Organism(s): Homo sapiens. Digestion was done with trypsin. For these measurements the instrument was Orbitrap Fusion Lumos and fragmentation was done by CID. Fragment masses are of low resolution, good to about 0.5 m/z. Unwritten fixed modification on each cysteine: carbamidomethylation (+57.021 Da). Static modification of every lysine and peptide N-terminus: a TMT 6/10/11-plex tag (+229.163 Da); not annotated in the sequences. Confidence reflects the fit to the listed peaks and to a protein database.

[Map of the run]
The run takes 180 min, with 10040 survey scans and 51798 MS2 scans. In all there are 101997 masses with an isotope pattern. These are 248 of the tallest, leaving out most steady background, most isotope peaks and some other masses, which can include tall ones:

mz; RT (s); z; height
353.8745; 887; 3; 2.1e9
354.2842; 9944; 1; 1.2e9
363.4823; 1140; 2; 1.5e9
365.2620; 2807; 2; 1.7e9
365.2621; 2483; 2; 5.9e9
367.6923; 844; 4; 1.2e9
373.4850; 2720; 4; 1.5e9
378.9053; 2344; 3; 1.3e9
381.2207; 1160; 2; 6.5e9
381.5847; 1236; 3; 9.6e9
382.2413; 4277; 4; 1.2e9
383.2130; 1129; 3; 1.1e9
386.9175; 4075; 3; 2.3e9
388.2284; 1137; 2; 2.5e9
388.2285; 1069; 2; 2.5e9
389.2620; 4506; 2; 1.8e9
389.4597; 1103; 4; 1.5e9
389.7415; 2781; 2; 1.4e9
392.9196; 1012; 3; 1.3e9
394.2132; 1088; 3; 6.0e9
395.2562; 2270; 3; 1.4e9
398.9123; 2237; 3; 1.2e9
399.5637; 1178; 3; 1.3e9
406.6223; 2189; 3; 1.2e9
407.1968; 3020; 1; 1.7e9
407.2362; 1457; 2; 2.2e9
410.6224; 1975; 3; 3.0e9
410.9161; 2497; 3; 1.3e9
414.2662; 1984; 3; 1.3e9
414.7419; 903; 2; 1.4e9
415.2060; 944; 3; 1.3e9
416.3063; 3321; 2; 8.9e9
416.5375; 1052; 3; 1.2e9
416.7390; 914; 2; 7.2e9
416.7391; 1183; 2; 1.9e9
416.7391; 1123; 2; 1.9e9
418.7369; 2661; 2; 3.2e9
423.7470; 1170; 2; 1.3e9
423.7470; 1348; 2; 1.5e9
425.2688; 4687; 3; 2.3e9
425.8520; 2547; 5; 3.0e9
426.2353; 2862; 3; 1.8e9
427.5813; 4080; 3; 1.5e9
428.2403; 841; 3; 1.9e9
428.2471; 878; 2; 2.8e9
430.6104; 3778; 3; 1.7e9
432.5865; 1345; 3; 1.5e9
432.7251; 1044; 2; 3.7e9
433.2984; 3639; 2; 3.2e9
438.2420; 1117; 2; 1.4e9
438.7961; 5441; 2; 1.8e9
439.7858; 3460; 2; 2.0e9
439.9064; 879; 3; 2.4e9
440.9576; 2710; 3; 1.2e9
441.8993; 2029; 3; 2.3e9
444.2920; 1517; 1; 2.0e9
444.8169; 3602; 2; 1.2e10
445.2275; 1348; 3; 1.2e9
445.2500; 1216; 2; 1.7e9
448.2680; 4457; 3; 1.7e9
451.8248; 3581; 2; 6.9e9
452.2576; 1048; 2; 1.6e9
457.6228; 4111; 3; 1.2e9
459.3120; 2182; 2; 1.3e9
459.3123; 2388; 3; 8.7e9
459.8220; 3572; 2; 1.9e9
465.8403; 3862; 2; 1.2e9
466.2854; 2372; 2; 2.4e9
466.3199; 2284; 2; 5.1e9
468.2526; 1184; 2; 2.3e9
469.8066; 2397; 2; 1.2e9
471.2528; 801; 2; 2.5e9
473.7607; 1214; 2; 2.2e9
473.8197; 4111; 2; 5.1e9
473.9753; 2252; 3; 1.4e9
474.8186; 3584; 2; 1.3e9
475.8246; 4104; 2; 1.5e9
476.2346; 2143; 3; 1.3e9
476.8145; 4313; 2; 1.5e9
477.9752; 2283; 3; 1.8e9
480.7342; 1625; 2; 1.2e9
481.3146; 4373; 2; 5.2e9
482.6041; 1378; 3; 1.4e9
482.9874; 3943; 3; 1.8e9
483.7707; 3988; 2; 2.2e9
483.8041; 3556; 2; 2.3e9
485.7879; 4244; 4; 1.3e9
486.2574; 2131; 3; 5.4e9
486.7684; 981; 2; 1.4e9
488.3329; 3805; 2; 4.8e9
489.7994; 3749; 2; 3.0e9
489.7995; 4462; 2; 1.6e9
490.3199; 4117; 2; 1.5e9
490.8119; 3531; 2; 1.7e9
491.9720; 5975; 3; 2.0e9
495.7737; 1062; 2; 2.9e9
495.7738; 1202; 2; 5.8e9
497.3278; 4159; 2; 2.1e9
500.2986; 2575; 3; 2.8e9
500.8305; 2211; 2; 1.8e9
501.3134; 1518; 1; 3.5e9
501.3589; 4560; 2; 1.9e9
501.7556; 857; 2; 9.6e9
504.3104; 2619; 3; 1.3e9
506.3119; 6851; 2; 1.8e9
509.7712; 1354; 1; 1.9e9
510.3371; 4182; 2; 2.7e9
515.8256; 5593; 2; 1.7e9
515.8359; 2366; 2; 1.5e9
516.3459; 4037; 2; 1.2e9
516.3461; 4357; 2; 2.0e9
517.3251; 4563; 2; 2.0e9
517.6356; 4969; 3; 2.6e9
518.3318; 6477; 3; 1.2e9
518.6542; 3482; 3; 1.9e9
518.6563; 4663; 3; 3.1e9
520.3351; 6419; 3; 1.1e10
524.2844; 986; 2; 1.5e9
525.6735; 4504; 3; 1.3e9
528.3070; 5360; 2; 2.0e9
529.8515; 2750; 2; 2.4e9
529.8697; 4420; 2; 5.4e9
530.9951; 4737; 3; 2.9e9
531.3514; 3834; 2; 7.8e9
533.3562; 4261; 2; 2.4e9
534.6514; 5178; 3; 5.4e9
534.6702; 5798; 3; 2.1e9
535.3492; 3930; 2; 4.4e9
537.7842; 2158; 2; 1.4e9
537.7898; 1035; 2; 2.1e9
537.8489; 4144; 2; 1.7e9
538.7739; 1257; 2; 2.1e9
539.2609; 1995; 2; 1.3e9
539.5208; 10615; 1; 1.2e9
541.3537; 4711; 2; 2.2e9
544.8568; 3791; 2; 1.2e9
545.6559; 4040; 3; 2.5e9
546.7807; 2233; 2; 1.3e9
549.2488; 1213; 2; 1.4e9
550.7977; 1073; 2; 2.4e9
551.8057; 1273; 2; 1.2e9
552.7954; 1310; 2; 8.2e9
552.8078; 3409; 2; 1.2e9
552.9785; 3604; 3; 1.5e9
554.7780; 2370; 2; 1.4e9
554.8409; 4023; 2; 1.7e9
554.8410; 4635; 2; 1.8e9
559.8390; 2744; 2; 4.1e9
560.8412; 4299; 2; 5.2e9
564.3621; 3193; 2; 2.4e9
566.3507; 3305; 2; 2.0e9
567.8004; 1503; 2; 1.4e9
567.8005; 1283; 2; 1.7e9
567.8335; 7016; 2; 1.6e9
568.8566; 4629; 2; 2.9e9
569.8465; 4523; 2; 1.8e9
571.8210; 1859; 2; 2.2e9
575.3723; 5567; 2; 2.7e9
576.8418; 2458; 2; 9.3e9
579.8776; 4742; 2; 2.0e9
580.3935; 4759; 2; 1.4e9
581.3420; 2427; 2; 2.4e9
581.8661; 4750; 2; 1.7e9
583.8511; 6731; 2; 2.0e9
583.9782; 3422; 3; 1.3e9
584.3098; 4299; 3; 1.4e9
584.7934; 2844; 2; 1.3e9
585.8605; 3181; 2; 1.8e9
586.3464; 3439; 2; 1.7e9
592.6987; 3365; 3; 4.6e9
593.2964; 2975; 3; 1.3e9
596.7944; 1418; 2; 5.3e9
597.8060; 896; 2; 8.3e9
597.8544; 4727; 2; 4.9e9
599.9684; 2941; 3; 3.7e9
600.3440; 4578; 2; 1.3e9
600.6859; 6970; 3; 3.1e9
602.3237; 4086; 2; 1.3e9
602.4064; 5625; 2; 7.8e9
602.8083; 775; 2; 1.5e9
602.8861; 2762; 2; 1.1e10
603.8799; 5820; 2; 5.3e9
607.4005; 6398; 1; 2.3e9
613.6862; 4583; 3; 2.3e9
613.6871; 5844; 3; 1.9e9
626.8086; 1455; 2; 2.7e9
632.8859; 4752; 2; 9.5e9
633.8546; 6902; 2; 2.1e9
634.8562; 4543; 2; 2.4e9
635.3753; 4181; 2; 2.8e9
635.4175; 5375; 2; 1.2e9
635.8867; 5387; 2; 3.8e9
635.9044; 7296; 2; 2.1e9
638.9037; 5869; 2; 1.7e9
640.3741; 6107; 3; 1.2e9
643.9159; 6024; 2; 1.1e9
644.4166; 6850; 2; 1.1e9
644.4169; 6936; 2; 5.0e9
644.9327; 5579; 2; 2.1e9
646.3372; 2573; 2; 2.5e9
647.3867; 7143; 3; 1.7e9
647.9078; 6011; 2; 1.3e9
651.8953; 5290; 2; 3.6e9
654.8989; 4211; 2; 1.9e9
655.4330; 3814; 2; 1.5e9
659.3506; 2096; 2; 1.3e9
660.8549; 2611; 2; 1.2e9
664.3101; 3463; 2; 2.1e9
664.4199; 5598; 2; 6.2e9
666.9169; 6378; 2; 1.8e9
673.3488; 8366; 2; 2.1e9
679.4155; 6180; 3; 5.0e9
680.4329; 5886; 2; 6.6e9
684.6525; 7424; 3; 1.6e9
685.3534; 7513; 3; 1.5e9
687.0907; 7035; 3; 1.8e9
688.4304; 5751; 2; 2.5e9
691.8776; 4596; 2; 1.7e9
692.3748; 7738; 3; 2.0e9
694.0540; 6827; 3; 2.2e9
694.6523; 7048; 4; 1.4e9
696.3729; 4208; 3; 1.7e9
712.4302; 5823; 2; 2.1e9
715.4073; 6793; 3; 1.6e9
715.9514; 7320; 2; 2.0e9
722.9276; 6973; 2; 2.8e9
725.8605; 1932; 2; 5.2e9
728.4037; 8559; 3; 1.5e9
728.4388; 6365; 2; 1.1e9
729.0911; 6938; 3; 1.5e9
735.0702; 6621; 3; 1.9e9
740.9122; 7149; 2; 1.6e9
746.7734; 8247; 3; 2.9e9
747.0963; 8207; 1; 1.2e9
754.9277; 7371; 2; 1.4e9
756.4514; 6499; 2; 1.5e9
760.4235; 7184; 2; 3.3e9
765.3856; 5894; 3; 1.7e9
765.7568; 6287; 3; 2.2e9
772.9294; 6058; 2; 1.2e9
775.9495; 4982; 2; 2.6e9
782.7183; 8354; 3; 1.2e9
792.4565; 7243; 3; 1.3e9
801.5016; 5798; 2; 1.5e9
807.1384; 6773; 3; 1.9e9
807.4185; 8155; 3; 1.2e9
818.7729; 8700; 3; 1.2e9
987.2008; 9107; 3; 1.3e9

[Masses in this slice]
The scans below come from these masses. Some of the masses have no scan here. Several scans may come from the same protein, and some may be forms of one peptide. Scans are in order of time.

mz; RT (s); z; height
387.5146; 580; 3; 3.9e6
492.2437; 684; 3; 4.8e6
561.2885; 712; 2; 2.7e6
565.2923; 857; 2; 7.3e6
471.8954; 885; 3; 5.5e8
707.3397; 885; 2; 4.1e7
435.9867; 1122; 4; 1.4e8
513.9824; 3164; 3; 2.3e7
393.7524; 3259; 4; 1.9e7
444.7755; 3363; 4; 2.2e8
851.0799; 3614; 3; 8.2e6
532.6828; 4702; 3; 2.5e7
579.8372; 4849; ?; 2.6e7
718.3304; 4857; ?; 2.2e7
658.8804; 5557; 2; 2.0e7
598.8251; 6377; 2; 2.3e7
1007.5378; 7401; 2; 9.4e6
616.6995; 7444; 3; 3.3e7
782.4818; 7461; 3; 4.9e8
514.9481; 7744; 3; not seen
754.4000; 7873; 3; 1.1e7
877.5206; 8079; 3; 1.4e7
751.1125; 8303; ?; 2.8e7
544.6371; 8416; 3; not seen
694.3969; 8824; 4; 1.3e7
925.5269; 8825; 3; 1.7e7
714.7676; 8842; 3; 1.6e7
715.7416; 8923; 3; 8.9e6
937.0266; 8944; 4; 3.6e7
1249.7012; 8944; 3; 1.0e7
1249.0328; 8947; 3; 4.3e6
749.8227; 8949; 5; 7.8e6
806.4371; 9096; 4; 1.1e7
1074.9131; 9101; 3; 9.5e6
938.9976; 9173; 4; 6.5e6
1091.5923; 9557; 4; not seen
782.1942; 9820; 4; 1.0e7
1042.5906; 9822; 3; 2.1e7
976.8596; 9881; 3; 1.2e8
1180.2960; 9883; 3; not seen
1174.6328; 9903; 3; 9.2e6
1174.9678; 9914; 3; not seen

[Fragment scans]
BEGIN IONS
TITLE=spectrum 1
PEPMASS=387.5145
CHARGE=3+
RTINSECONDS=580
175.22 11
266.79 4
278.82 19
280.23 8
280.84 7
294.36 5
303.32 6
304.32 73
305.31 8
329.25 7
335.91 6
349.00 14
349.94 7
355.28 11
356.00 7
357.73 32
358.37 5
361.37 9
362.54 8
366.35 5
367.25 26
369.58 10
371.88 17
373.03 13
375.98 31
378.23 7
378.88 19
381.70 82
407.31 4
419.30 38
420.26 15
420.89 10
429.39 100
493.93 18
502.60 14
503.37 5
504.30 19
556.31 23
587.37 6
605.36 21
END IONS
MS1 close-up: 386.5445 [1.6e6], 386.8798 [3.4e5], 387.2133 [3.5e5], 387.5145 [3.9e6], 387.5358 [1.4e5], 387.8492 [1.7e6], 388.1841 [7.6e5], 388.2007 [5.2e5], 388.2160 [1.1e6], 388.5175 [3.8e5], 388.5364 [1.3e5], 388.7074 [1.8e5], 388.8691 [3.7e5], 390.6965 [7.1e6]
Assignments:
y1 +R: 175.22
y2 +E: 304.32
y3 +D: 419.30
y4 +H: 556.31
y4 2+: 278.82
y5 2+ +T: 329.25
b2 +CN: 504.30
b3 +T: 605.36
b4 2+ +H: 371.88
b5 2+ +D: 429.39
b6 2+ +E: 493.93
b3-H2O: 587.37
precursor-H2O 3+: 381.70
y3 13C: 420.26
Likeliest peptide: CNTHDER
Assignment confidence: 0.99
From: Phosphorylase b kinase regulatory subunit beta (PHKB, Q93100)

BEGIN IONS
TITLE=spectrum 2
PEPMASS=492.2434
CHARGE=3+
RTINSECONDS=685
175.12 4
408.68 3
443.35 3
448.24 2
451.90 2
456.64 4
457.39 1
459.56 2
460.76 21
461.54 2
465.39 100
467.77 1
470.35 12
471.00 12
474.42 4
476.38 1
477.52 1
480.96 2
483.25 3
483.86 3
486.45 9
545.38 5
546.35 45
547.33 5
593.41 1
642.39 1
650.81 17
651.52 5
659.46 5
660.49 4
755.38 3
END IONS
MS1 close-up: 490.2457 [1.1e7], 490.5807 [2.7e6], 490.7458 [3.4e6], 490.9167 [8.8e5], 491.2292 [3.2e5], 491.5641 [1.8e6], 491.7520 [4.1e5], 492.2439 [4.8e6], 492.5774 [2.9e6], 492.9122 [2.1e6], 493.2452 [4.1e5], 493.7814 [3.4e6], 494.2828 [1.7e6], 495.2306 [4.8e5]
Assignments:
y1 +R: 175.12
y5: 545.38
y6 +N: 659.46
y8 2+ +NR: 465.39
b3 +NSD: 546.35
b10 2+: 650.81
precursor-H2O 3+: 486.45
b3 13C: 547.33
Likeliest peptide: NSDNRNPSADR
Assignment confidence: 0.99
From: Microtubule-associated tumor suppressor 1 (MTUS1, Q9ULD2)

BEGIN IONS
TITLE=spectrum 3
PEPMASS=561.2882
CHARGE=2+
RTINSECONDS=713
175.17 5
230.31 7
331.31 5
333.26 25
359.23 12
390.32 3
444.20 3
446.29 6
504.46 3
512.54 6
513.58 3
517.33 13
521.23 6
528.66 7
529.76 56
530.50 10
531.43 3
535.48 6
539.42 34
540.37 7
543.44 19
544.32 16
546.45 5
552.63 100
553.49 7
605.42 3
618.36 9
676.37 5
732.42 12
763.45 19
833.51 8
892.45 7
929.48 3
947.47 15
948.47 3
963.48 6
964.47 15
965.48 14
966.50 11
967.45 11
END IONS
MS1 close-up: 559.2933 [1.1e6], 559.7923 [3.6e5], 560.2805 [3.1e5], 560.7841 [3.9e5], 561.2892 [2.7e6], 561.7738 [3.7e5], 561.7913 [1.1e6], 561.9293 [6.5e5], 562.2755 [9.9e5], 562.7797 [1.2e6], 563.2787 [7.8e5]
Assignments:
y1 +R: 175.17
y3 +TN: 390.32
y5 +TN: 605.42
y6 +A: 676.37
y7 +S: 763.45
b1 +E: 359.23
b2 +S: 446.29
b3 +A: 517.33
b4 +T: 618.36
b5 +N: 732.42
b6 +T: 833.51
b7 +N: 947.47
b7-H2O: 929.48
a1: 331.31
precursor-H2O 2+: 552.63
b7 13C: 948.47
Likeliest peptide: ESATNTNR
Assignment confidence: 0.99
From: MSL complex subunit 3B (MSL3B, P0C860)

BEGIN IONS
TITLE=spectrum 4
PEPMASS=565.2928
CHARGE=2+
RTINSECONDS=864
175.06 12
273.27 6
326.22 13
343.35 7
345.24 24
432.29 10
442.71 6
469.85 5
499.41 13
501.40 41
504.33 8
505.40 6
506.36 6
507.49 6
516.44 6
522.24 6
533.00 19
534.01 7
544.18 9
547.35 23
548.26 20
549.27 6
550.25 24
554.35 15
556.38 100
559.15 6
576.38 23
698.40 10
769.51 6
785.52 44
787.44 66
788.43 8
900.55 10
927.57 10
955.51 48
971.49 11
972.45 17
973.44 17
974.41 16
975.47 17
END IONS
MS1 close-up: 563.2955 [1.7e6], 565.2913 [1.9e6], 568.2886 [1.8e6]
Assignments:
y1 +R: 175.06
y3 +PA: 343.35
y5 +PN: 554.35
y7 +GS: 698.40
y8 +S: 785.52
b1 +D: 345.24
b2 +S: 432.29
b4 +GS: 576.38
b6 +PN: 787.44
b8 +PA: 955.51
y3-NH3: 326.22
b6-H2O: 769.51
precursor-H2O 2+: 556.38
b6 13C: 788.43
Likeliest peptide: DSGSPNPAR
Assignment confidence: 0.99
From: Myc proto-oncogene protein (MYC, P01106)

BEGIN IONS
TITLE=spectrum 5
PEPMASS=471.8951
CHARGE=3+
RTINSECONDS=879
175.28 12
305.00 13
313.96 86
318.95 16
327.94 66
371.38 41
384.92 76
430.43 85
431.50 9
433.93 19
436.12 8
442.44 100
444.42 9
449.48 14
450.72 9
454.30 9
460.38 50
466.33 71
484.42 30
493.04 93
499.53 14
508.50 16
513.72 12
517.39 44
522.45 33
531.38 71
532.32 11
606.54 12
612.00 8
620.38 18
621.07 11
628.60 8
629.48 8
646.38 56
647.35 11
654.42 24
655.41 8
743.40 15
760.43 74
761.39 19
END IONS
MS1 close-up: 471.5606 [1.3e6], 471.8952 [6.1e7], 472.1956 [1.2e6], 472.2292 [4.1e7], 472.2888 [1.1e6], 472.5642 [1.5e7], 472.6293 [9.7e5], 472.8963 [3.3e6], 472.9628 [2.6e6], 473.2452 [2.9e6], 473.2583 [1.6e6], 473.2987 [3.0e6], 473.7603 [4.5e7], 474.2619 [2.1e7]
Assignments:
y1 +R: 175.28
y3 +PV: 371.38
y4 +C: 531.38
y5 +D: 646.38
y6 +N: 760.43
y7 2+ +H: 449.48
y8 2+ +S: 493.04
b2 +AE: 430.43
b3 +S: 517.39
b4 +H: 654.42
b4 2+: 327.94
b5 2+ +N: 384.92
b6 2+ +D: 442.44
b7 2+ +C: 522.45
b9 2+ +PV: 620.38
y6-NH3: 743.40
precursor-H2O 3+: 466.33
b2 13C: 431.50
y4 13C: 532.32
y5 13C: 647.35
b4 13C: 655.41
y6 13C: 761.39
Likeliest peptide: AESHNDCPVR
Assignment confidence: 0.99
From: Uridine phosphorylase 1 (UPP1, Q16831)

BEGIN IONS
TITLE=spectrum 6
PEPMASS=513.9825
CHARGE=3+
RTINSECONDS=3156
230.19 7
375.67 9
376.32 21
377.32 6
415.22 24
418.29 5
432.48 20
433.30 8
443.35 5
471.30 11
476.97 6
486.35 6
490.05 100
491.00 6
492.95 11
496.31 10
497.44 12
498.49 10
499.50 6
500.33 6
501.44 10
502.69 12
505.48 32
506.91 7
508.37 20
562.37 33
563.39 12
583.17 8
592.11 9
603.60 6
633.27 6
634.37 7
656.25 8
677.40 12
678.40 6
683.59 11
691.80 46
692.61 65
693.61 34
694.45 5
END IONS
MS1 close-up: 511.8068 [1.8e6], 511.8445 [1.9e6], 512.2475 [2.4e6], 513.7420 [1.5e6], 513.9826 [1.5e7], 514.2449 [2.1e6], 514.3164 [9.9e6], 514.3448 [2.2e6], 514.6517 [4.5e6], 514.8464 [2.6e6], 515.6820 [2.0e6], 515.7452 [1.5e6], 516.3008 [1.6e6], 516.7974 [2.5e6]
Assignments:
y1 +K: 376.32
y2 +E: 505.48
y3 +G: 562.37
y4 +D: 677.40
b3 2+ +KYI: 432.48
b4 2+ +D: 490.05
b6 2+ +GE: 583.17
precursor-H2O 3+: 508.37
y1 13C: 377.32
y3 13C: 563.39
y4 13C: 678.40
Likeliest peptide: KYIDGEK
Assignment confidence: 0.99
From: Shootin-1 (SHTN1, A0MZ66)

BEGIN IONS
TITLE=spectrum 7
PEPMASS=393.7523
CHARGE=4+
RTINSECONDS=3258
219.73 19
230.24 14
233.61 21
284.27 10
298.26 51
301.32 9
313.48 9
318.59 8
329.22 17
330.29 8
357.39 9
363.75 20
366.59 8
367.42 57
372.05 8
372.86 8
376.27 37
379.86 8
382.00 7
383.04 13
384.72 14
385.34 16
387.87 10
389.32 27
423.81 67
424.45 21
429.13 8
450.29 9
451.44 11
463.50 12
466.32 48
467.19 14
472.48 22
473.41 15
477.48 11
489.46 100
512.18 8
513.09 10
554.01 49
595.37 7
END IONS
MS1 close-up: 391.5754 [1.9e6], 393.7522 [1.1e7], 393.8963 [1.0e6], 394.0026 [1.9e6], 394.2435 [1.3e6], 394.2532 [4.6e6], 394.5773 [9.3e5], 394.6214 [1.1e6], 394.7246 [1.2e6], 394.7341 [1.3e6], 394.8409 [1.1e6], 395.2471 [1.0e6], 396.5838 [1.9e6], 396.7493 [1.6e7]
Assignments:
y1 +K: 376.27
y2 2+ +K: 367.42
y3 2+ +L: 423.81
y4 2+ +M: 489.46
y5 2+ +E: 554.01
b1 +V: 329.22
b2 +H: 466.32
b2 2+: 233.61
b3 +E: 595.37
b3 2+: 298.26
a1: 301.32
b2 13C: 467.19
Likeliest peptide: VHEMLKK
Assignment confidence: 0.99
From: NudC domain-containing protein 3 (NUDCD3, Q8IVD9)

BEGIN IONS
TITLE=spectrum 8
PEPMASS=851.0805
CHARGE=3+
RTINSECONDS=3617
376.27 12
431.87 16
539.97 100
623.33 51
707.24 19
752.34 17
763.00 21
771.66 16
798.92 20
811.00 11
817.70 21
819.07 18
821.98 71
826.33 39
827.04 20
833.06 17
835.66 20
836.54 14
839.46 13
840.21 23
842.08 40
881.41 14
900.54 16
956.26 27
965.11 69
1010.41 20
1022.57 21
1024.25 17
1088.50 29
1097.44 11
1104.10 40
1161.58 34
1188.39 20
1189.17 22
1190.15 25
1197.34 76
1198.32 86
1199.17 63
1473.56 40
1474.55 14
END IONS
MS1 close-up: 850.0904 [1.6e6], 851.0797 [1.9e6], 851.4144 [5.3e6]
Assignments:
y1 +K: 376.27
y3 2+ +KE: 431.87
y5 2+ +SE: 539.97
y8 2+ +GYD: 707.24
y9 2+ +Q: 771.66
y11 2+ +EE: 900.54
y12 2+ +E: 965.11
y13 2+ +D: 1022.57
y14 2+ +Y: 1104.10
b3 +DYD: 623.33
b4 +E: 752.34
b5 +E: 881.41
b6 +E: 1010.41
b10: 1473.56
b13 2+ +SEK: 1024.25
b14 2+ +E: 1088.50
y10-H2O 2+: 827.04
b10 13C: 1474.55
Likeliest peptide: DYDEEEQGYDSEKEK
Assignment confidence: 0.99
From: Serine/arginine-rich splicing factor 11 (SRSF11, Q05519)

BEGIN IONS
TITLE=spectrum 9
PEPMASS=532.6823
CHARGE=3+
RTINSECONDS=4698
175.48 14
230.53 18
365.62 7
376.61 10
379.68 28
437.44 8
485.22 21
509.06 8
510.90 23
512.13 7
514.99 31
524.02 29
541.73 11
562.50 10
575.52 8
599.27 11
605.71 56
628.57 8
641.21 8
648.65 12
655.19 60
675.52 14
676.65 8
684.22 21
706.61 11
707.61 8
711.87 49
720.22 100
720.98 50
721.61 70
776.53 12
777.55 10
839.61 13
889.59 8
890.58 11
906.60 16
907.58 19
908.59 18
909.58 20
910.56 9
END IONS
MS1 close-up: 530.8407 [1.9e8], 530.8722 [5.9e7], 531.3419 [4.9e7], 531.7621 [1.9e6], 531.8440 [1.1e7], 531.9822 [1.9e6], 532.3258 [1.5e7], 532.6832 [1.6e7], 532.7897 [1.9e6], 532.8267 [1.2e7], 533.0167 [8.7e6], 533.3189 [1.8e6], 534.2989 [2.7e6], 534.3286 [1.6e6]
Assignments:
y5: 628.57
y7 +PN: 839.61
y8 2+ +K: 599.27
y9 2+ +V: 648.65
b3 2+ +AVK: 379.68
b5 2+ +PN: 485.22
b6 2+ +L: 541.73
b7 2+ +Q: 605.71
b8 2+ +V: 655.19
b9 2+ +L: 711.87
Likeliest peptide: AVKPNLQVLR
Assignment confidence: 0.99
From: DNA topoisomerase 3-alpha (TOP3A, Q13472)

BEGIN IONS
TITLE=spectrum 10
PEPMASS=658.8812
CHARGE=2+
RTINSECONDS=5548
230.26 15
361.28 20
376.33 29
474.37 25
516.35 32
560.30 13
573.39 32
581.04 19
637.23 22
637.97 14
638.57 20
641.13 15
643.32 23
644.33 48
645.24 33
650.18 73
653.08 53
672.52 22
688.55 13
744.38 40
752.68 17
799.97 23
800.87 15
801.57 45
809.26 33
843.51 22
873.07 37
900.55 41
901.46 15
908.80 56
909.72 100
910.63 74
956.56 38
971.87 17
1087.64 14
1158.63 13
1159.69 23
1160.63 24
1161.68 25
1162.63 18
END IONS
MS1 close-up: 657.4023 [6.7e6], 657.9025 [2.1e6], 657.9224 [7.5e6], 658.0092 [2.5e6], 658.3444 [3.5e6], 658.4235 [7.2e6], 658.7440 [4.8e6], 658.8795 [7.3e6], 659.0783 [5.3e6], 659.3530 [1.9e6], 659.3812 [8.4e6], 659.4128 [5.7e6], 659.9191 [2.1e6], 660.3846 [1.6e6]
Assignments:
y5: 516.35
y7 +VE: 744.38
y8 +V: 843.51
y9 +L: 956.56
b1 +M: 361.28
b2 +L: 474.37
b3 +V: 573.39
b4 +V: 672.52
b5 +E: 801.57
b6 +V: 900.55
precursor-H2O 2+: 650.18
b6 13C: 901.46
Likeliest peptide: MLVVEVANGR
Assignment confidence: 0.99
From: tRNA-splicing endonuclease subunit Sen34 (TSEN34, Q9BSV6)

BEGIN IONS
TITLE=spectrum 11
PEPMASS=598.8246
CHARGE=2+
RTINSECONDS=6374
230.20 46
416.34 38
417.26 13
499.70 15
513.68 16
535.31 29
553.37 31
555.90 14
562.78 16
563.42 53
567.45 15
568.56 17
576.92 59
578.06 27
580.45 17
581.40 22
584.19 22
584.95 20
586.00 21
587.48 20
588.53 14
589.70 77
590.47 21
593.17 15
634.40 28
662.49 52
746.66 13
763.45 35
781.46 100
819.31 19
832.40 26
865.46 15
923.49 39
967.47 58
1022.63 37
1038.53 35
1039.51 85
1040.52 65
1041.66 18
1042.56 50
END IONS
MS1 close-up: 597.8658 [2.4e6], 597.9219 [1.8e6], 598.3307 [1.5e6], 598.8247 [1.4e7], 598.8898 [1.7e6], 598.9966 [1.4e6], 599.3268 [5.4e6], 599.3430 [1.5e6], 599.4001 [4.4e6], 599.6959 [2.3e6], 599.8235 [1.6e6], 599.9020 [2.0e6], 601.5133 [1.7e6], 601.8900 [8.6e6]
Assignments:
y4: 535.31
y5 +V: 634.40
y6 +F: 781.46
b1 +W: 416.34
b2 +F: 563.42
b3 +V: 662.49
b4 +T: 763.45
b5 +C: 923.49
b6 +V: 1022.63
precursor-H2O 2+: 589.70
Likeliest peptide: WFVTCVR
Assignment confidence: 0.99
From: Valine--tRNA ligase (VARS1, P26640)

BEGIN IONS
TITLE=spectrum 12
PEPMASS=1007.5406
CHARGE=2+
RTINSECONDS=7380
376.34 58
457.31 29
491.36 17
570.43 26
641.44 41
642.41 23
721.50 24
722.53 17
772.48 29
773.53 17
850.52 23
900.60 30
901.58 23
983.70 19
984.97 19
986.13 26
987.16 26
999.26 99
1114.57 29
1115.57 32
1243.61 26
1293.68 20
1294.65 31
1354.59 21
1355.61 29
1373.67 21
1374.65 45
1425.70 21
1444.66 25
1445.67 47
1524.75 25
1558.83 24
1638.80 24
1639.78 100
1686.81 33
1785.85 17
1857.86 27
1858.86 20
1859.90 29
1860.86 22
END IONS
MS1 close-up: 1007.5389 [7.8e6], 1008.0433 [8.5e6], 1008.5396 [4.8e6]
Assignments:
y1 +K: 376.34
y2 +D: 491.36
y4 +MV: 721.50
y5 +E: 850.52
y7 +TY: 1114.57
y9 +MQ: 1373.67
y10 +A: 1444.66
b2 +VQ: 457.31
b3 +L: 570.43
b4 +A: 641.44
b5 +M: 772.48
b6 +Q: 900.60
b9 +TYE: 1293.68
b12 +MVD: 1638.80
y9-H2O: 1355.61
b7-H2O: 983.70
b4 13C: 642.41
b5 13C: 773.53
Likeliest peptide: VQLAMQTYEMVDK
Assignment confidence: 0.99
From: Inhibitor of growth protein 4 (ING4, Q9UNL4) (or a close relative)

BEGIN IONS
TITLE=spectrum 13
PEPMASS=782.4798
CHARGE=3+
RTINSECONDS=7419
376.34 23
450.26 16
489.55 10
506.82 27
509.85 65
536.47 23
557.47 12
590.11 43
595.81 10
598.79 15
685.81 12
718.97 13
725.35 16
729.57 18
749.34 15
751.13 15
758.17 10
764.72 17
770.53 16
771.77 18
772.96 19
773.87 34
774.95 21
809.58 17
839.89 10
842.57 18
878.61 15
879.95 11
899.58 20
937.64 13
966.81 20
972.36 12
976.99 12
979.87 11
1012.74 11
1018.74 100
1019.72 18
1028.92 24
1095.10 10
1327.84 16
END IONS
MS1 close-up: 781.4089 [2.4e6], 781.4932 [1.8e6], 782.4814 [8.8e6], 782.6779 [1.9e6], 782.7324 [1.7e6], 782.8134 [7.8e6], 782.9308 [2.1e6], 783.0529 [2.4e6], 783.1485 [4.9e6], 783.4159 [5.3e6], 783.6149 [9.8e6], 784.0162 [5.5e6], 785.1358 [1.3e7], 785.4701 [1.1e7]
Assignments:
y1 +K: 376.34
y2 +I: 489.55
y7: 1018.74
y7 2+: 509.85
b5: 729.57
b6 +I: 842.57
b7 +G: 899.58
b8 +L: 1012.74
b9 2+ +T: 557.47
b11 +TL: 1327.84
b15 2+: 879.95
y7 13C: 1019.72
Likeliest peptide: SNAINIGLTTLPPVHVIK
Assignment confidence: 0.99
From: FH1/FH2 domain-containing protein 1 (FHOD1, Q9Y613)

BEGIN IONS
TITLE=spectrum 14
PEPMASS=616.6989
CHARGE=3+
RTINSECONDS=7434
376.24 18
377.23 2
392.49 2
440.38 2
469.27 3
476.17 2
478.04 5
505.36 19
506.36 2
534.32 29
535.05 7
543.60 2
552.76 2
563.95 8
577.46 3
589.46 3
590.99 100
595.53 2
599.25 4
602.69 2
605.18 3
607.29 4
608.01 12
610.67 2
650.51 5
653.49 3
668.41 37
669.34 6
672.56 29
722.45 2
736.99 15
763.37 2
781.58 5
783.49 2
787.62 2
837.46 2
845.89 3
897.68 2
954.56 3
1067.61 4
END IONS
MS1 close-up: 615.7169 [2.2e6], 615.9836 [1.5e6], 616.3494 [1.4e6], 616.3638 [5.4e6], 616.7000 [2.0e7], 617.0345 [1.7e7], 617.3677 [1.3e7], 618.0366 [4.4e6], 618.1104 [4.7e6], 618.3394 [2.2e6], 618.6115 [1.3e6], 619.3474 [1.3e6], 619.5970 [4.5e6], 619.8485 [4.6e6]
Assignments:
y1 +K: 376.24
y2 +E: 505.36
y3 +Y: 668.41
y4 +I: 781.58
b6: 897.68
b7 +G: 954.56
b8 +L: 1067.61
b8 2+: 534.32
b9 2+ +I: 590.99
b10 2+ +Y: 672.56
y1 13C: 377.23
y2 13C: 506.36
y3 13C: 669.34
Likeliest peptide: EPLNTIGLIYEK
Assignment confidence: 0.99
From: Serine/threonine-protein kinase TBK1 (TBK1, Q9UHD2)

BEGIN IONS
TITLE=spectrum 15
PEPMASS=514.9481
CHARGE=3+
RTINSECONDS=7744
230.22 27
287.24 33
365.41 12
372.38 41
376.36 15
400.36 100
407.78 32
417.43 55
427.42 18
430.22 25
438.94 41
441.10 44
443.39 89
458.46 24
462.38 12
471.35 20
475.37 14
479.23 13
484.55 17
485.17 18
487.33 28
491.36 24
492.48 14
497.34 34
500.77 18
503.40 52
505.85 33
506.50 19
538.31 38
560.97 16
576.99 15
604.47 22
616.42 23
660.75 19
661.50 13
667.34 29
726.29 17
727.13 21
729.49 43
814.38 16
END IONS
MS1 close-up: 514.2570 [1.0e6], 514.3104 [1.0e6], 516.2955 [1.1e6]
Assignments:
y4: 538.31
y5 +E: 667.34
y6 +F: 814.38
y6 2+: 407.78
b4: 616.42
b5 +L: 729.49
b5 2+: 365.41
b6 2+ +F: 438.94
b7 2+ +E: 503.40
b8 2+ +F: 576.99
Likeliest peptide: TTLALFEFTDR
Assignment confidence: 0.90
From: Conserved oligomeric Golgi complex subunit 6 (COG6, Q9Y2V7)

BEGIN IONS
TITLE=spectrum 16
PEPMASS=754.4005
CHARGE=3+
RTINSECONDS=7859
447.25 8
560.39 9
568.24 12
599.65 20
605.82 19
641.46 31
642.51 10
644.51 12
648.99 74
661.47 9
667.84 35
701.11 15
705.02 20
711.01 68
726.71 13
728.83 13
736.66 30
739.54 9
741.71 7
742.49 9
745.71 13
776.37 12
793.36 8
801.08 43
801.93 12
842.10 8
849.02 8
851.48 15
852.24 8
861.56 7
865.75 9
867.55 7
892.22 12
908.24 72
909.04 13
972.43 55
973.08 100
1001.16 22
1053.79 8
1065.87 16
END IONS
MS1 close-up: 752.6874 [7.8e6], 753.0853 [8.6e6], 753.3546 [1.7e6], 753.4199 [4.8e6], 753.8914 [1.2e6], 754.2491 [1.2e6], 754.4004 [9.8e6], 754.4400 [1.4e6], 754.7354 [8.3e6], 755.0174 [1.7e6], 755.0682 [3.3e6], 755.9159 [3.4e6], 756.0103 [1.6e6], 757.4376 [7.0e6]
Assignments:
y4: 447.25
y5 +L: 560.39
y6 +T: 661.47
y8 +AE: 861.56
b7 2+: 644.51
b8 2+ +L: 701.11
b9 2+ +A: 736.66
b10 2+ +E: 801.08
b11 2+ +T: 851.48
b12 2+ +L: 908.24
b13 2+ +E: 972.43
b14 2+ +G: 1001.16
b15 2+ +E: 1065.87
Likeliest peptide: QQADEEKLAETLEGEL
Assignment confidence: 0.99
From: Calcium channel flower homolog (CACFD1, Q9UGQ2)

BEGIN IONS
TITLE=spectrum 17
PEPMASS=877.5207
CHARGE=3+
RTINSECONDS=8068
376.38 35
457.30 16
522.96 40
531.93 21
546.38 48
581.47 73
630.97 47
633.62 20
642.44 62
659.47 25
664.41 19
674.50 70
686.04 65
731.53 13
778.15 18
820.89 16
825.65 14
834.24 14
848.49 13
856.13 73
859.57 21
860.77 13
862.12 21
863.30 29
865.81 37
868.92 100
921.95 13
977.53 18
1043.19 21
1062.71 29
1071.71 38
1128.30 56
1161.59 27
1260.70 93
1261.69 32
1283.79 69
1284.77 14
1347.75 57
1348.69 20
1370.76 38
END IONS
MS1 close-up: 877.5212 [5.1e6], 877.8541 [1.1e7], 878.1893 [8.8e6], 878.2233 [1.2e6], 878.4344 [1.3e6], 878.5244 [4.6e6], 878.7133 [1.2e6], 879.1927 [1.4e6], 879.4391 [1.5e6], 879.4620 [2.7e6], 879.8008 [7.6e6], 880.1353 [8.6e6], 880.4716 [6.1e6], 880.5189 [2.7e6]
Assignments:
y1 +K: 376.38
y3 +GL: 546.38
y4 +L: 659.47
y10: 1283.79
y10 2+: 642.44
y11 +S: 1370.76
y11 2+: 686.04
b4: 664.41
b8 2+: 531.93
b9 +V: 1161.59
b9 2+: 581.47
b10 +V: 1260.70
b10 2+: 630.97
b11 +S: 1347.75
b11 2+: 674.50
b18 2+: 1043.19
b19 2+ +G: 1071.71
b20 2+ +L: 1128.30
y10-H2O 2+: 633.62
b17-H2O 2+: 977.53
b19-H2O 2+ or b8: 1062.71
b10 13C: 1261.69
y10 13C: 1284.77
b11 13C: 1348.69
Likeliest peptide: YTVAPTSLVVSPGQQTLLGLK
Assignment confidence: 0.90
From: Transmembrane protein 209 (TMEM209, Q96SK2)

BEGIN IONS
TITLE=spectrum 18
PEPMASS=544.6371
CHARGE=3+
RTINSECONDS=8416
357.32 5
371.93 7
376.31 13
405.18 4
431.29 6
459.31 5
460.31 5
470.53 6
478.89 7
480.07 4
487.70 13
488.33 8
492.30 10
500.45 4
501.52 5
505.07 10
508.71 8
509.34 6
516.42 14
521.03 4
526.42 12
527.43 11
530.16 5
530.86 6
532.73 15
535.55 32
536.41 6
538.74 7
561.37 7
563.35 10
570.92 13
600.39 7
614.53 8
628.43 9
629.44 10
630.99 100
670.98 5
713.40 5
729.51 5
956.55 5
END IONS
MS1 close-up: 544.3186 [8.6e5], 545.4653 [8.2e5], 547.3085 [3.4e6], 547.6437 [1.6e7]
Assignments:
y3 +MVR: 405.18
y4 +S: 492.30
y5 +A: 563.35
b3 +QEI: 600.39
b4 +I: 713.40
b6 +QD: 956.55
b6 2+: 478.89
b7 2+ +L: 535.55
b8 2+ +A: 570.92
b9 2+ +S: 614.53
b11 2+ +MV: 729.51
b7-H2O 2+: 526.42
a2: 459.31
Likeliest peptide: QEIIQDLASMVR
Assignment confidence: 0.90
Other possibilities: QEIIQDLAAM[Oxidation]VR, probability 0.05
The evidence is split between these peptides.
From: Protein argonaute-3 (AGO3, Q9H9G7)

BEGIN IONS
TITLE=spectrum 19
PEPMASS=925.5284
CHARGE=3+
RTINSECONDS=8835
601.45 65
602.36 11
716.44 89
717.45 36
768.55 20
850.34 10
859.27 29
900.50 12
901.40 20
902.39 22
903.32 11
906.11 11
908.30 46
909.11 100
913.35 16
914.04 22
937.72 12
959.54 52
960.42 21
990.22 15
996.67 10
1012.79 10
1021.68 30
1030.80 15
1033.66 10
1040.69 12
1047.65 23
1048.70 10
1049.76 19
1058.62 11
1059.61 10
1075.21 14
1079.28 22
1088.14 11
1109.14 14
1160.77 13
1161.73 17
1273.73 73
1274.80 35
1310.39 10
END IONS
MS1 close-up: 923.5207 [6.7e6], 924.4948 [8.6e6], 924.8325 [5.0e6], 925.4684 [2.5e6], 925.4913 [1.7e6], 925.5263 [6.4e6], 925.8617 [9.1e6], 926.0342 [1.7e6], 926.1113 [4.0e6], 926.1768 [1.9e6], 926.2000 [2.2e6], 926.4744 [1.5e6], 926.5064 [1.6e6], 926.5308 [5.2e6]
Assignments:
y3 +PQK: 601.45
y4 +D: 716.44
y6 +SV: 902.39
y7 +G: 959.54
y8 +V: 1058.62
b7: 1047.65
b8 +L: 1160.77
b9 +I: 1273.73
b13 2+: 859.27
b14 2+ +V: 908.30
y3 13C: 602.36
y4 13C: 717.45
y6 13C: 903.32
y7 13C: 960.42
b7 13C: 1048.70
b9 13C: 1274.80
Likeliest peptide: IFTLETILISNNQVGSVDPQK
Assignment confidence: 0.90
From: Leucine-rich repeat-containing protein 40 (LRRC40, Q9H9A6)

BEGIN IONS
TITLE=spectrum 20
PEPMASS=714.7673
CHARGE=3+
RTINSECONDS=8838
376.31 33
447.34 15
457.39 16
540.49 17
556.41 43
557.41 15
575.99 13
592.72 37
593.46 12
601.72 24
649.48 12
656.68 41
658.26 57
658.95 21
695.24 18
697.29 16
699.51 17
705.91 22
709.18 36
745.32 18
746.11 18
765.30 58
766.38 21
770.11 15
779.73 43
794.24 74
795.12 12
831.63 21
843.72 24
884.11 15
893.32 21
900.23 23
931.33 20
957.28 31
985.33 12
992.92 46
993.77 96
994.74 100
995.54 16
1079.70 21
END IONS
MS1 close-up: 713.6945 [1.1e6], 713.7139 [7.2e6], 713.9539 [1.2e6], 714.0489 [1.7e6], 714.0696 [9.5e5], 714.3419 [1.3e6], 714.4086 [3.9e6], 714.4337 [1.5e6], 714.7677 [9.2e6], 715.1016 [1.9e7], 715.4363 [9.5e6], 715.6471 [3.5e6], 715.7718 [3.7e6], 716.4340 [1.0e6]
Assignments:
y1 +K: 376.31
y5: 831.63
y7 +PE[Cation:Na]: 1079.70
y7 2+: 540.49
y8 2+ +A: 575.99
y12 2+: 794.24
y13 2+ +V: 843.72
y14 2+ +L: 900.23
b2 +NL: 457.39
b3 +V: 556.41
b10 2+: 656.68
b12 2+ +NL: 770.11
b14 2+ +VE: 884.11
y4-H2O: 699.51
precursor-H2O 3+: 709.18
b3 13C: 557.41
Likeliest peptide: NLVPLLLAPENLVEK, carrying a sodium ion in place of a proton (+21.982 Da) at an undetermined site
Assignment confidence: 0.90
From: Atlastin-2 (ATL2, Q8NHH9)

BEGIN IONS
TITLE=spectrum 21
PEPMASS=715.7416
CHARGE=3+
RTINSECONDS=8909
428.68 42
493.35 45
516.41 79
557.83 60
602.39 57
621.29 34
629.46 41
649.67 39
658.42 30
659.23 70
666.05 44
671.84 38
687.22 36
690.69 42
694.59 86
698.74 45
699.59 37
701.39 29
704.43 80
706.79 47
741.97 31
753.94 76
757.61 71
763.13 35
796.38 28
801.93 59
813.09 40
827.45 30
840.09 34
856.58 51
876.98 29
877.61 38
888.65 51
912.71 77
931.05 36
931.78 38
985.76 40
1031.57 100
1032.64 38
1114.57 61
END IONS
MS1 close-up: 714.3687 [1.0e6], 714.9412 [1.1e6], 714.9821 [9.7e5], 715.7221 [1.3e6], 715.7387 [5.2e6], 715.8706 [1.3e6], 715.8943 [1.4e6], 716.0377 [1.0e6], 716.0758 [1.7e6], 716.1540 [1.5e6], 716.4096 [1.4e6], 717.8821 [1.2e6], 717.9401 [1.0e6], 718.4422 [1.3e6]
Assignments:
y5: 621.29
y9: 1031.57
y9 2+: 516.41
b4: 658.42
b5 +V: 757.61
b6 +V: 856.58
b7 +E: 985.76
b8 +E: 1114.57
b8 2+: 557.83
b12 2+: 763.13
b14 2+ +EV: 876.98
b15 2+ +A: 912.71
b13 2+ or y15-H2O 2+: 827.45
y9 13C: 1032.64
Likeliest peptide: FPLAVVEEPITVEVAFR
Assignment confidence: 0.90
From: Trafficking protein particle complex subunit 8 (TRAPPC8, Q9Y2L5)

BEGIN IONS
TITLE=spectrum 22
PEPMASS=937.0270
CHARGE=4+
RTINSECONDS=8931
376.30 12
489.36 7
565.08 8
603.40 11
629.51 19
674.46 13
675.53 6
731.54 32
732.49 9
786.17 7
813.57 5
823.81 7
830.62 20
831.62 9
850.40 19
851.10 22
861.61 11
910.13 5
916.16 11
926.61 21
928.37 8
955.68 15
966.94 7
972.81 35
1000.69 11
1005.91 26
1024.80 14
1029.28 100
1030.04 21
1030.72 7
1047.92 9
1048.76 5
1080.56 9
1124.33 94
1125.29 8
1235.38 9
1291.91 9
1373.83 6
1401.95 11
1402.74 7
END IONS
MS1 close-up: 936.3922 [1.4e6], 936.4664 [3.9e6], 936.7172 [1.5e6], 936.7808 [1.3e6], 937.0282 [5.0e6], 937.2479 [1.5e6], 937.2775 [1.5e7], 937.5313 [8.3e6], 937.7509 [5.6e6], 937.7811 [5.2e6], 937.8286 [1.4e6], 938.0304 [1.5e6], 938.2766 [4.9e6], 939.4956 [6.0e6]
Assignments:
y1 +K: 376.30
y2 +L: 489.36
y3 +N: 603.40
y4 +A: 674.46
y5 +G: 731.54
y6 +V: 830.62
y8 +GI: 1000.69
b6 2+: 565.08
b7 2+ +E: 629.51
b10 2+ +PSE: 786.17
b11 2+ +E: 850.40
b13 2+ +PL: 955.68
b14 2+ +F: 1029.28
b18 2+: 1235.38
b19 2+ +L: 1291.91
b21 2+ +YG: 1401.95
y6-NH3: 813.57
y7-NH3: 926.61
y4 13C: 675.53
y5 13C: 732.49
y6 13C: 831.62
Likeliest peptide: KLDVTIEPSEEPLFPADELYGIVGANLK
Assignment confidence: 0.99
From: Methylcrotonoyl-CoA carboxylase beta chain, mitochondrial (MCCC2, Q9HCC0)

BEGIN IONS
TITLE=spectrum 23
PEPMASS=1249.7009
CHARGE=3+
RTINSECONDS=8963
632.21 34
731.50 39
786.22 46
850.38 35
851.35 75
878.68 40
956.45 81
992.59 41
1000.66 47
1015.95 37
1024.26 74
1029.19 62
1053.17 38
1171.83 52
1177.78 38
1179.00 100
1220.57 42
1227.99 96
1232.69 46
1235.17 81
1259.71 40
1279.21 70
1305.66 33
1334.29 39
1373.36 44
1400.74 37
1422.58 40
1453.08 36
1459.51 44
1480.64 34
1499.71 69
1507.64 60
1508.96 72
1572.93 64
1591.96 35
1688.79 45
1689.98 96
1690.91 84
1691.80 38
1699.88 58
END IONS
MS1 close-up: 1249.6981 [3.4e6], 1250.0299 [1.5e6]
Assignments:
y5: 731.50
y8 +GIV: 1000.66
y13: 1591.96
y14 +P: 1688.79
b10 2+: 786.22
b11 +E: 1699.88
b11 2+: 850.38
b14 2+ +PLF: 1029.19
b18 2+: 1235.17
b20 2+ +LY: 1373.36
b23 2+ +GIV: 1507.64
Likeliest peptide: KLDVTIEPSEEPLFPADELYGIVGANLK via the M+2 peak
Assignment confidence: 0.90
From: Methylcrotonoyl-CoA carboxylase beta chain, mitochondrial (MCCC2, Q9HCC0)

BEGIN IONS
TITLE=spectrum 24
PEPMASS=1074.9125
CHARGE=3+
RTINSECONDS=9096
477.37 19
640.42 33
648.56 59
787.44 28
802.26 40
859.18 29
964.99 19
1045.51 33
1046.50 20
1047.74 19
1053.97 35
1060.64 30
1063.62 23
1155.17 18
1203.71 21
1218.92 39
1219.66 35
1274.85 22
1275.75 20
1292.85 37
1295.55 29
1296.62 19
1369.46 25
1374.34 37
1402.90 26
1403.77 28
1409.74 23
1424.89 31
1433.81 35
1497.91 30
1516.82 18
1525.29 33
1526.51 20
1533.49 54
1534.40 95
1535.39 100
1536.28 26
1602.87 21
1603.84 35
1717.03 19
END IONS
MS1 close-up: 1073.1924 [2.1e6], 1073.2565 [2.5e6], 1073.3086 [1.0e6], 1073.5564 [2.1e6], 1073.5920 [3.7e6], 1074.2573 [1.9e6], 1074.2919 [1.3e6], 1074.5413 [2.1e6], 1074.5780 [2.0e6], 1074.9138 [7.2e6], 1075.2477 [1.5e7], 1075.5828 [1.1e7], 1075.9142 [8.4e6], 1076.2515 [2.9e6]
Assignments:
y2 +TK: 477.37
y3 +Y: 640.42
y4 +F: 787.44
y6 +EE: 1045.51
y7 +K: 1402.90
y9 +SL: 1602.87
y12 2+ +IVI: 964.99
y17 2+: 1274.85
b9: 1295.55
b17 2+: 1218.92
y8-H2O: 1497.91
y9 2+ or b12-H2O 2+: 802.26
y6 13C: 1046.50
b9 13C: 1296.62
y7 13C: 1403.77
Likeliest peptide: EQSTCNFQAIVISLKEEFYTK
Assignment confidence: 0.90
From: Structural maintenance of chromosomes protein 1A (SMC1A, Q14683)

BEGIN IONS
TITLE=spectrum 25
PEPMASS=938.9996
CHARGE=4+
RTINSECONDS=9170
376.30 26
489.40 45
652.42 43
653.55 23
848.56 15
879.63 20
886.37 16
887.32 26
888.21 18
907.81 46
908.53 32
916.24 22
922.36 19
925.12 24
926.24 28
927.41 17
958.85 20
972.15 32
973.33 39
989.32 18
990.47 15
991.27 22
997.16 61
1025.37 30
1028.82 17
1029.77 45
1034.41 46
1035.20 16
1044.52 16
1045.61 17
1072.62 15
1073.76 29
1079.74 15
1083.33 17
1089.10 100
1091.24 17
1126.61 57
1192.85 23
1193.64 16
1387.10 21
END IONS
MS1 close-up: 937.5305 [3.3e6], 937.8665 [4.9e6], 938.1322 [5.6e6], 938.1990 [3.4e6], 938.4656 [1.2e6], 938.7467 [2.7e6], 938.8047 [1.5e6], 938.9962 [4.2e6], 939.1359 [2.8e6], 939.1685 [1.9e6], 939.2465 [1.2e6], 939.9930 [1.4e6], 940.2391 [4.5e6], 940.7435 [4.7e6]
Assignments:
y1 +K: 376.30
y2 +L: 489.40
y3 +Y: 652.42
y6 +GGL: 879.63
y13 2+: 848.56
y18 2+: 1091.24
b15 2+: 916.24
b20 2+: 1192.85
b23 2+ +CDI: 1387.10
b6-H2O: 908.53
y3 13C: 653.55
Likeliest peptide: QNILIDACVLDSDSGLLQQACDITGGLYLK via the M+1 peak
Assignment confidence: 0.85
Other possibilities: another sequence or form, probability 0.15
From: General transcription factor IIH subunit 3 (GTF2H3, Q13889)

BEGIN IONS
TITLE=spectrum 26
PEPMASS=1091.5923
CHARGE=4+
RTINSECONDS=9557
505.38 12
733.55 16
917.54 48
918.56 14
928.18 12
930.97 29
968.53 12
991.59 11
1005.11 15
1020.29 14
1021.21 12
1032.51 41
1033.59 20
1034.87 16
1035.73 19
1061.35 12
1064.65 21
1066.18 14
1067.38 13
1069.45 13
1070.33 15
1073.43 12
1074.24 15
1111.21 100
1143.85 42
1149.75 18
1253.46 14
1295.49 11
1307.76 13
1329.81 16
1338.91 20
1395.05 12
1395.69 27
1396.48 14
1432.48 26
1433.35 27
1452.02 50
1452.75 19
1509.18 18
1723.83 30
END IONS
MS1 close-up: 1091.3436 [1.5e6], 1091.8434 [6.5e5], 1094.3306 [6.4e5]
Assignments:
y2 +EK: 505.38
y4 +EV: 733.55
y6 +PS: 917.54
y7 +D: 1032.51
b18 2+: 1064.65
b20 2+ +GL: 1149.75
b24 2+: 1395.69
b25 2+ +L: 1452.02
b26 2+ +N: 1509.18
b30 2+: 1723.83
y6 13C: 918.56
y7 13C: 1033.59
Likeliest peptide: SLGNVIDPLDVIYGISLQ[Deamidated]GLHNQLLNSNLDPSEVEK
Assignment confidence: 0.40
Other possibilities: SLGNVIDPLDVIYGISLQGLHNQLLNSNLDPSEVEK via the M+1 peak, probability 0.20; SLGN[Deamidated]VIDPLDVIYGISLQGLHNQLLNSNLDPSEVEK, probability 0.05; SLGNVIDPLDVIYGISLQGLHN[Deamidated]QLLNSNLDPSEVEK, probability 0.05; another sequence or form, probability 0.30
From: Valine--tRNA ligase (VARS1, P26640), if the peptide is right

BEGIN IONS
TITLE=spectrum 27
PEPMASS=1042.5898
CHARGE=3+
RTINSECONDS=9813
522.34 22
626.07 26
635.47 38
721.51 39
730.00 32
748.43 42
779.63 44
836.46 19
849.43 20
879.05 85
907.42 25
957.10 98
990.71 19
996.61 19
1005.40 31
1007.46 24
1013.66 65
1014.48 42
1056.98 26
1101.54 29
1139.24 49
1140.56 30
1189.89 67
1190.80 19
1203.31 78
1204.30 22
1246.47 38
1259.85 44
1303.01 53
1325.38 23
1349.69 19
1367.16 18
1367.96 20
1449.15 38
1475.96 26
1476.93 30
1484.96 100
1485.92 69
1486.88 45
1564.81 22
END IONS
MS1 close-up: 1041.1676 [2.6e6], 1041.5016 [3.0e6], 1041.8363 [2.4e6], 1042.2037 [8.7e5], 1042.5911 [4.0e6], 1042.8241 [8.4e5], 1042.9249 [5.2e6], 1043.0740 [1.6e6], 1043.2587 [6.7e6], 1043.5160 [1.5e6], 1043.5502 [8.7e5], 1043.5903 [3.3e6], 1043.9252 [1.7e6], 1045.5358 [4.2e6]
Assignments:
y4: 721.51
y5 +D: 836.46
y9: 1564.81
y16 2+: 1139.24
y17 2+ +T: 1189.89
y18 2+ +L: 1246.47
y19 2+ +L: 1303.01
b2 +YE: 522.34
b3 +L: 635.47
b4 +L: 748.43
b5 +T: 849.43
b7 +SA: 1007.46
b10 +NEV: 1349.69
b17 2+: 1203.31
b18 2+ +L: 1259.85
b19 2+ +M: 1325.38
b9 2+ or y12 3+: 626.07
Likeliest peptide: YELLTSANEVIVEEIKDLMTK
Assignment confidence: 0.99
From: General transcription factor IIH subunit 3 (GTF2H3, Q13889)

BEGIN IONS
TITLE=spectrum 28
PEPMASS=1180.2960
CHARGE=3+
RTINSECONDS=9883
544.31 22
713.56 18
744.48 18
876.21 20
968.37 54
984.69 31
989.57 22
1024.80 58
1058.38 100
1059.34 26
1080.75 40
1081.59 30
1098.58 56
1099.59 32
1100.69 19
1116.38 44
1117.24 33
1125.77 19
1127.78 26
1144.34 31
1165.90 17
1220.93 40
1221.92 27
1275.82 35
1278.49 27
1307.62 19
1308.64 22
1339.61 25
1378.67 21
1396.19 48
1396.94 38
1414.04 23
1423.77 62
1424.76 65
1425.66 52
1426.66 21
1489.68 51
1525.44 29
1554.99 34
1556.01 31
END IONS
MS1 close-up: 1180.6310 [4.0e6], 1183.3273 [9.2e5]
Assignments:
y6: 544.31
y8 +SI: 744.48
y17 2+: 876.21
y21 2+: 1058.38
y24 2+ +PDI: 1220.93
b7: 984.69
b8 +N: 1098.58
b11 +PDI: 1423.77
b28 2+: 1554.99
b19-H2O 2+: 1116.38
b8 13C: 1099.59
Likeliest peptide: IEEAQLANPDIPLGPAENFLM[Oxidation]TLASIGGLAAR via the M+1 peak
Assignment confidence: 0.45
Other possibilities: IEEAQLANPDIPLGPAEN[Deamidated]FLM[Oxidation]TLASIGGLAAR, probability 0.10; another sequence or form, probability 0.45
From: FH1/FH2 domain-containing protein 1 (FHOD1, Q9Y613), if the peptide is right

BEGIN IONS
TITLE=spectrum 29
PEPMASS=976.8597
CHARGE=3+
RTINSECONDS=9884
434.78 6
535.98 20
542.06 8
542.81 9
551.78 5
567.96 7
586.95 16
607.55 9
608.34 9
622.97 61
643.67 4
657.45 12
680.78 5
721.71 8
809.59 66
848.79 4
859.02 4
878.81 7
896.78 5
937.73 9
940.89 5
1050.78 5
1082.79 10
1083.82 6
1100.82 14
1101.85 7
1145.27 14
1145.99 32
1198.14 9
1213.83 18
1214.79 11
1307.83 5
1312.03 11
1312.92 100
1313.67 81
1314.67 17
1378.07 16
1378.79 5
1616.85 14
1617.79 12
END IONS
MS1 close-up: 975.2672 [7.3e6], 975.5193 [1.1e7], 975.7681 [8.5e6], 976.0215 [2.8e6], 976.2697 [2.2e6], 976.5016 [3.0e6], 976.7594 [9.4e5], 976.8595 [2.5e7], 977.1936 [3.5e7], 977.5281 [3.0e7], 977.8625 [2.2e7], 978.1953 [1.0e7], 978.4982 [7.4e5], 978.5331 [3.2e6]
Assignments:
y6: 721.71
y8 +ES: 937.73
y9 +I: 1050.78
y11 +QE: 1307.83
y14 +PLV: 1616.85
b3 +NWI: 643.67
b7: 1100.82
b8 +L: 1213.83
b8 2+: 607.55
b9 +V: 1312.92
b19 2+: 1198.14
b22 2+ +TQM: 1378.07
b7-H2O: 1082.79
b18-H2O 2+: 1145.27
b7 13C: 1101.85
b8 13C: 1214.79
y14 13C: 1617.79
Likeliest peptide: NWINETILVPLVQEIESVSTQMR
Assignment confidence: 0.90
From: Transmembrane protein 209 (TMEM209, Q96SK2)

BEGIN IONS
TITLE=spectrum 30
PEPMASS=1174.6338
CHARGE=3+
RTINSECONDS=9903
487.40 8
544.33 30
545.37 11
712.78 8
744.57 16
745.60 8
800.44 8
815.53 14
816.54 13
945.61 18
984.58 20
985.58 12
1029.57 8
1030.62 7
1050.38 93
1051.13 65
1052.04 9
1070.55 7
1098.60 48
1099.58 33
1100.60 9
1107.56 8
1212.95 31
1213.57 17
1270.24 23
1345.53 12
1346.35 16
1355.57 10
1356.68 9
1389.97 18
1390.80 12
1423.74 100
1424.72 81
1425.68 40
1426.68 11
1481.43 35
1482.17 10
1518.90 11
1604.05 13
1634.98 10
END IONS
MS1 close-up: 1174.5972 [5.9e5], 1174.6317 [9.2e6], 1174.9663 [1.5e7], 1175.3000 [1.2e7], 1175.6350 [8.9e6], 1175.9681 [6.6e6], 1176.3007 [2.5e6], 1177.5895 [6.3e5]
Assignments:
y5: 487.40
y6 +G: 544.33
y8 +SI: 744.57
y9 +A: 815.53
y11 +TL: 1029.57
y21 2+: 1050.38
y24 2+ +PDI: 1212.95
b5: 800.44
b7 +LA: 984.58
b8 +N: 1098.60
b11 +PDI: 1423.74
b24 2+: 1389.97
a8: 1070.55
y6 13C: 545.37
y8 13C: 745.60
b7 13C: 985.58
b8 13C: 1099.58
b11 13C: 1424.72
Likeliest peptide: IEEAQLANPDIPLGPAENFLMTLASIGGLAAR
Assignment confidence: 0.90
From: FH1/FH2 domain-containing protein 1 (FHOD1, Q9Y613)

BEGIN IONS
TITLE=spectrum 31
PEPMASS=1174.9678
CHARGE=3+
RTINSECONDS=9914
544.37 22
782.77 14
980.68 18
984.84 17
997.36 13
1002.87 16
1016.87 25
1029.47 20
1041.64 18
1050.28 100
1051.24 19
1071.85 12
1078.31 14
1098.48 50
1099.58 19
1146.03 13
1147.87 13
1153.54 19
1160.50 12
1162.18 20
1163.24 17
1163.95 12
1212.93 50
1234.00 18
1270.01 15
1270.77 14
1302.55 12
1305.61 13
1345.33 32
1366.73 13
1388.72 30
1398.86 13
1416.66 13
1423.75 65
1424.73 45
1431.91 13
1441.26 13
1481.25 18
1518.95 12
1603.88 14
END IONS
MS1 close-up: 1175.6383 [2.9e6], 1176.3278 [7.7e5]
Assignments:
y6: 544.37
y11: 1029.47
y12 +M: 1160.50
y21 2+: 1050.28
y23 2+ +DI: 1163.95
y24 2+ +P: 1212.93
y25 2+ +N: 1270.01
y26 2+ +A: 1305.61
b8: 1098.48
b11 +PDI: 1423.75
b23-H2O 2+: 1345.33
b8 13C: 1099.58
b11 13C: 1424.73
Likeliest peptide: IEEAQLANPDIPLGPAENFLMTLASIGGLAAR via the M+1 peak
Assignment confidence: 0.85
Other possibilities: another sequence or form, probability 0.15
From: FH1/FH2 domain-containing protein 1 (FHOD1, Q9Y613)

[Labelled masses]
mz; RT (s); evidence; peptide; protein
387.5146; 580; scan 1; CNTHDER; PHKB
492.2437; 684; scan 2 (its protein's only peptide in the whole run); NSDNRNPSADR; MTUS1 (rests on one peptide)
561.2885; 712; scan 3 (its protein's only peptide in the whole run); ESATNTNR; MSL3B (rests on one peptide)
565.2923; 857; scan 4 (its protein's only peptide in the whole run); DSGSPNPAR; MYC (rests on one peptide)
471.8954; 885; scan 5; AESHNDCPVR; UPP1
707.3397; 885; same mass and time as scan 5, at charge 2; AESHNDCPVR; UPP1
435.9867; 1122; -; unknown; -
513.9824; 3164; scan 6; KYIDGEK; SHTN1
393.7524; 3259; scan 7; VHEMLKK; NUDCD3
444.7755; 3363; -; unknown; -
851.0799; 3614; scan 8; DYDEEEQGYDSEKEK; SRSF11
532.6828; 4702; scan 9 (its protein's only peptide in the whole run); AVKPNLQVLR; TOP3A (rests on one peptide)
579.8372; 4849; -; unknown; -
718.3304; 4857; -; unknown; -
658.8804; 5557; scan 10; MLVVEVANGR; TSEN34
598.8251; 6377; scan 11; WFVTCVR; VARS1
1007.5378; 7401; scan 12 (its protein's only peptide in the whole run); VQLAMQTYEMVDK; ING4 (or a close relative) (rests on one peptide)
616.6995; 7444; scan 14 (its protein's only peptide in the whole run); EPLNTIGLIYEK; TBK1 (rests on one peptide)
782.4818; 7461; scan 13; SNAINIGLTTLPPVHVIK; FHOD1
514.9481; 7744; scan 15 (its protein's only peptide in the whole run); TTLALFEFTDR; COG6 (rests on one peptide)
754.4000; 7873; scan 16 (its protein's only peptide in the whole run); QQADEEKLAETLEGEL; CACFD1 (rests on one peptide)
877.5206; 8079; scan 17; YTVAPTSLVVSPGQQTLLGLK; TMEM209
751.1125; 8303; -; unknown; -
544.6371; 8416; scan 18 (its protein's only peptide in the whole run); QEIIQDLASMVR; AGO3 (rests on one peptide)
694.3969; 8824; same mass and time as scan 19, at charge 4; IFTLETILISNNQVGSVDPQK; LRRC40
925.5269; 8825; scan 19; IFTLETILISNNQVGSVDPQK; LRRC40
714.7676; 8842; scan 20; NLVPLLLAPENLVEK plus a sodium ion in place of a proton (+21.982 Da), site not determined; ATL2
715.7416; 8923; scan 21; FPLAVVEEPITVEVAFR; TRAPPC8
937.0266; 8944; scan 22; KLDVTIEPSEEPLFPADELYGIVGANLK; MCCC2
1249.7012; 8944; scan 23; KLDVTIEPSEEPLFPADELYGIVGANLK via the M+2 peak; MCCC2
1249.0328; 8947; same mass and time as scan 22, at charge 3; KLDVTIEPSEEPLFPADELYGIVGANLK; MCCC2
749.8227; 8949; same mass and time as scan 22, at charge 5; KLDVTIEPSEEPLFPADELYGIVGANLK; MCCC2
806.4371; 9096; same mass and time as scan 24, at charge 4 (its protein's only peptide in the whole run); EQSTCNFQAIVISLKEEFYTK; SMC1A (rests on one peptide)
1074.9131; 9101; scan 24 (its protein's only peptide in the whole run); EQSTCNFQAIVISLKEEFYTK; SMC1A (rests on one peptide)
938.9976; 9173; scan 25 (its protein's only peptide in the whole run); QNILIDACVLDSDSGLLQQACDITGGLYLK via the M+1 peak; GTF2H3 (rests on one peptide)
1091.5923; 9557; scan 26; SLGNVIDPLDVIYGISLQ[Deamidated]GLHNQLLNSNLDPSEVEK (only a guess); VARS1, if the peptide is right
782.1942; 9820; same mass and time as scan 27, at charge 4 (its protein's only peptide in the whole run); YELLTSANEVIVEEIKDLMTK; GTF2H3 (rests on one peptide)
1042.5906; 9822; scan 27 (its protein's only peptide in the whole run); YELLTSANEVIVEEIKDLMTK; GTF2H3 (rests on one peptide)
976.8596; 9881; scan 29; NWINETILVPLVQEIESVSTQMR; TMEM209
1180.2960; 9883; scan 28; IEEAQLANPDIPLGPAENFLM[Oxidation]TLASIGGLAAR via the M+1 peak (only a guess); FHOD1, if the peptide is right
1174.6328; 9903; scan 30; IEEAQLANPDIPLGPAENFLMTLASIGGLAAR; FHOD1
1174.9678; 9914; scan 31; IEEAQLANPDIPLGPAENFLMTLASIGGLAAR via the M+1 peak; FHOD1

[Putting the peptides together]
- Scans 13, 30 and 31: 2 peptides of FH1/FH2 domain-containing protein 1 (FHOD1, Q9Y613). These scans cover residues 700-717 and 749-780 of its 1164 residues. Scan 28 may belong here too.
- Scans 17 and 29: 2 peptides of Transmembrane protein 209 (TMEM209, Q96SK2). These scans cover residues 88-108 and 341-363 of its 561 residues.
- Scans 25 and 27: 2 peptides of General transcription factor IIH subunit 3 (GTF2H3, Q13889). These scans cover residues 101-121 and 187-216 of its 308 residues.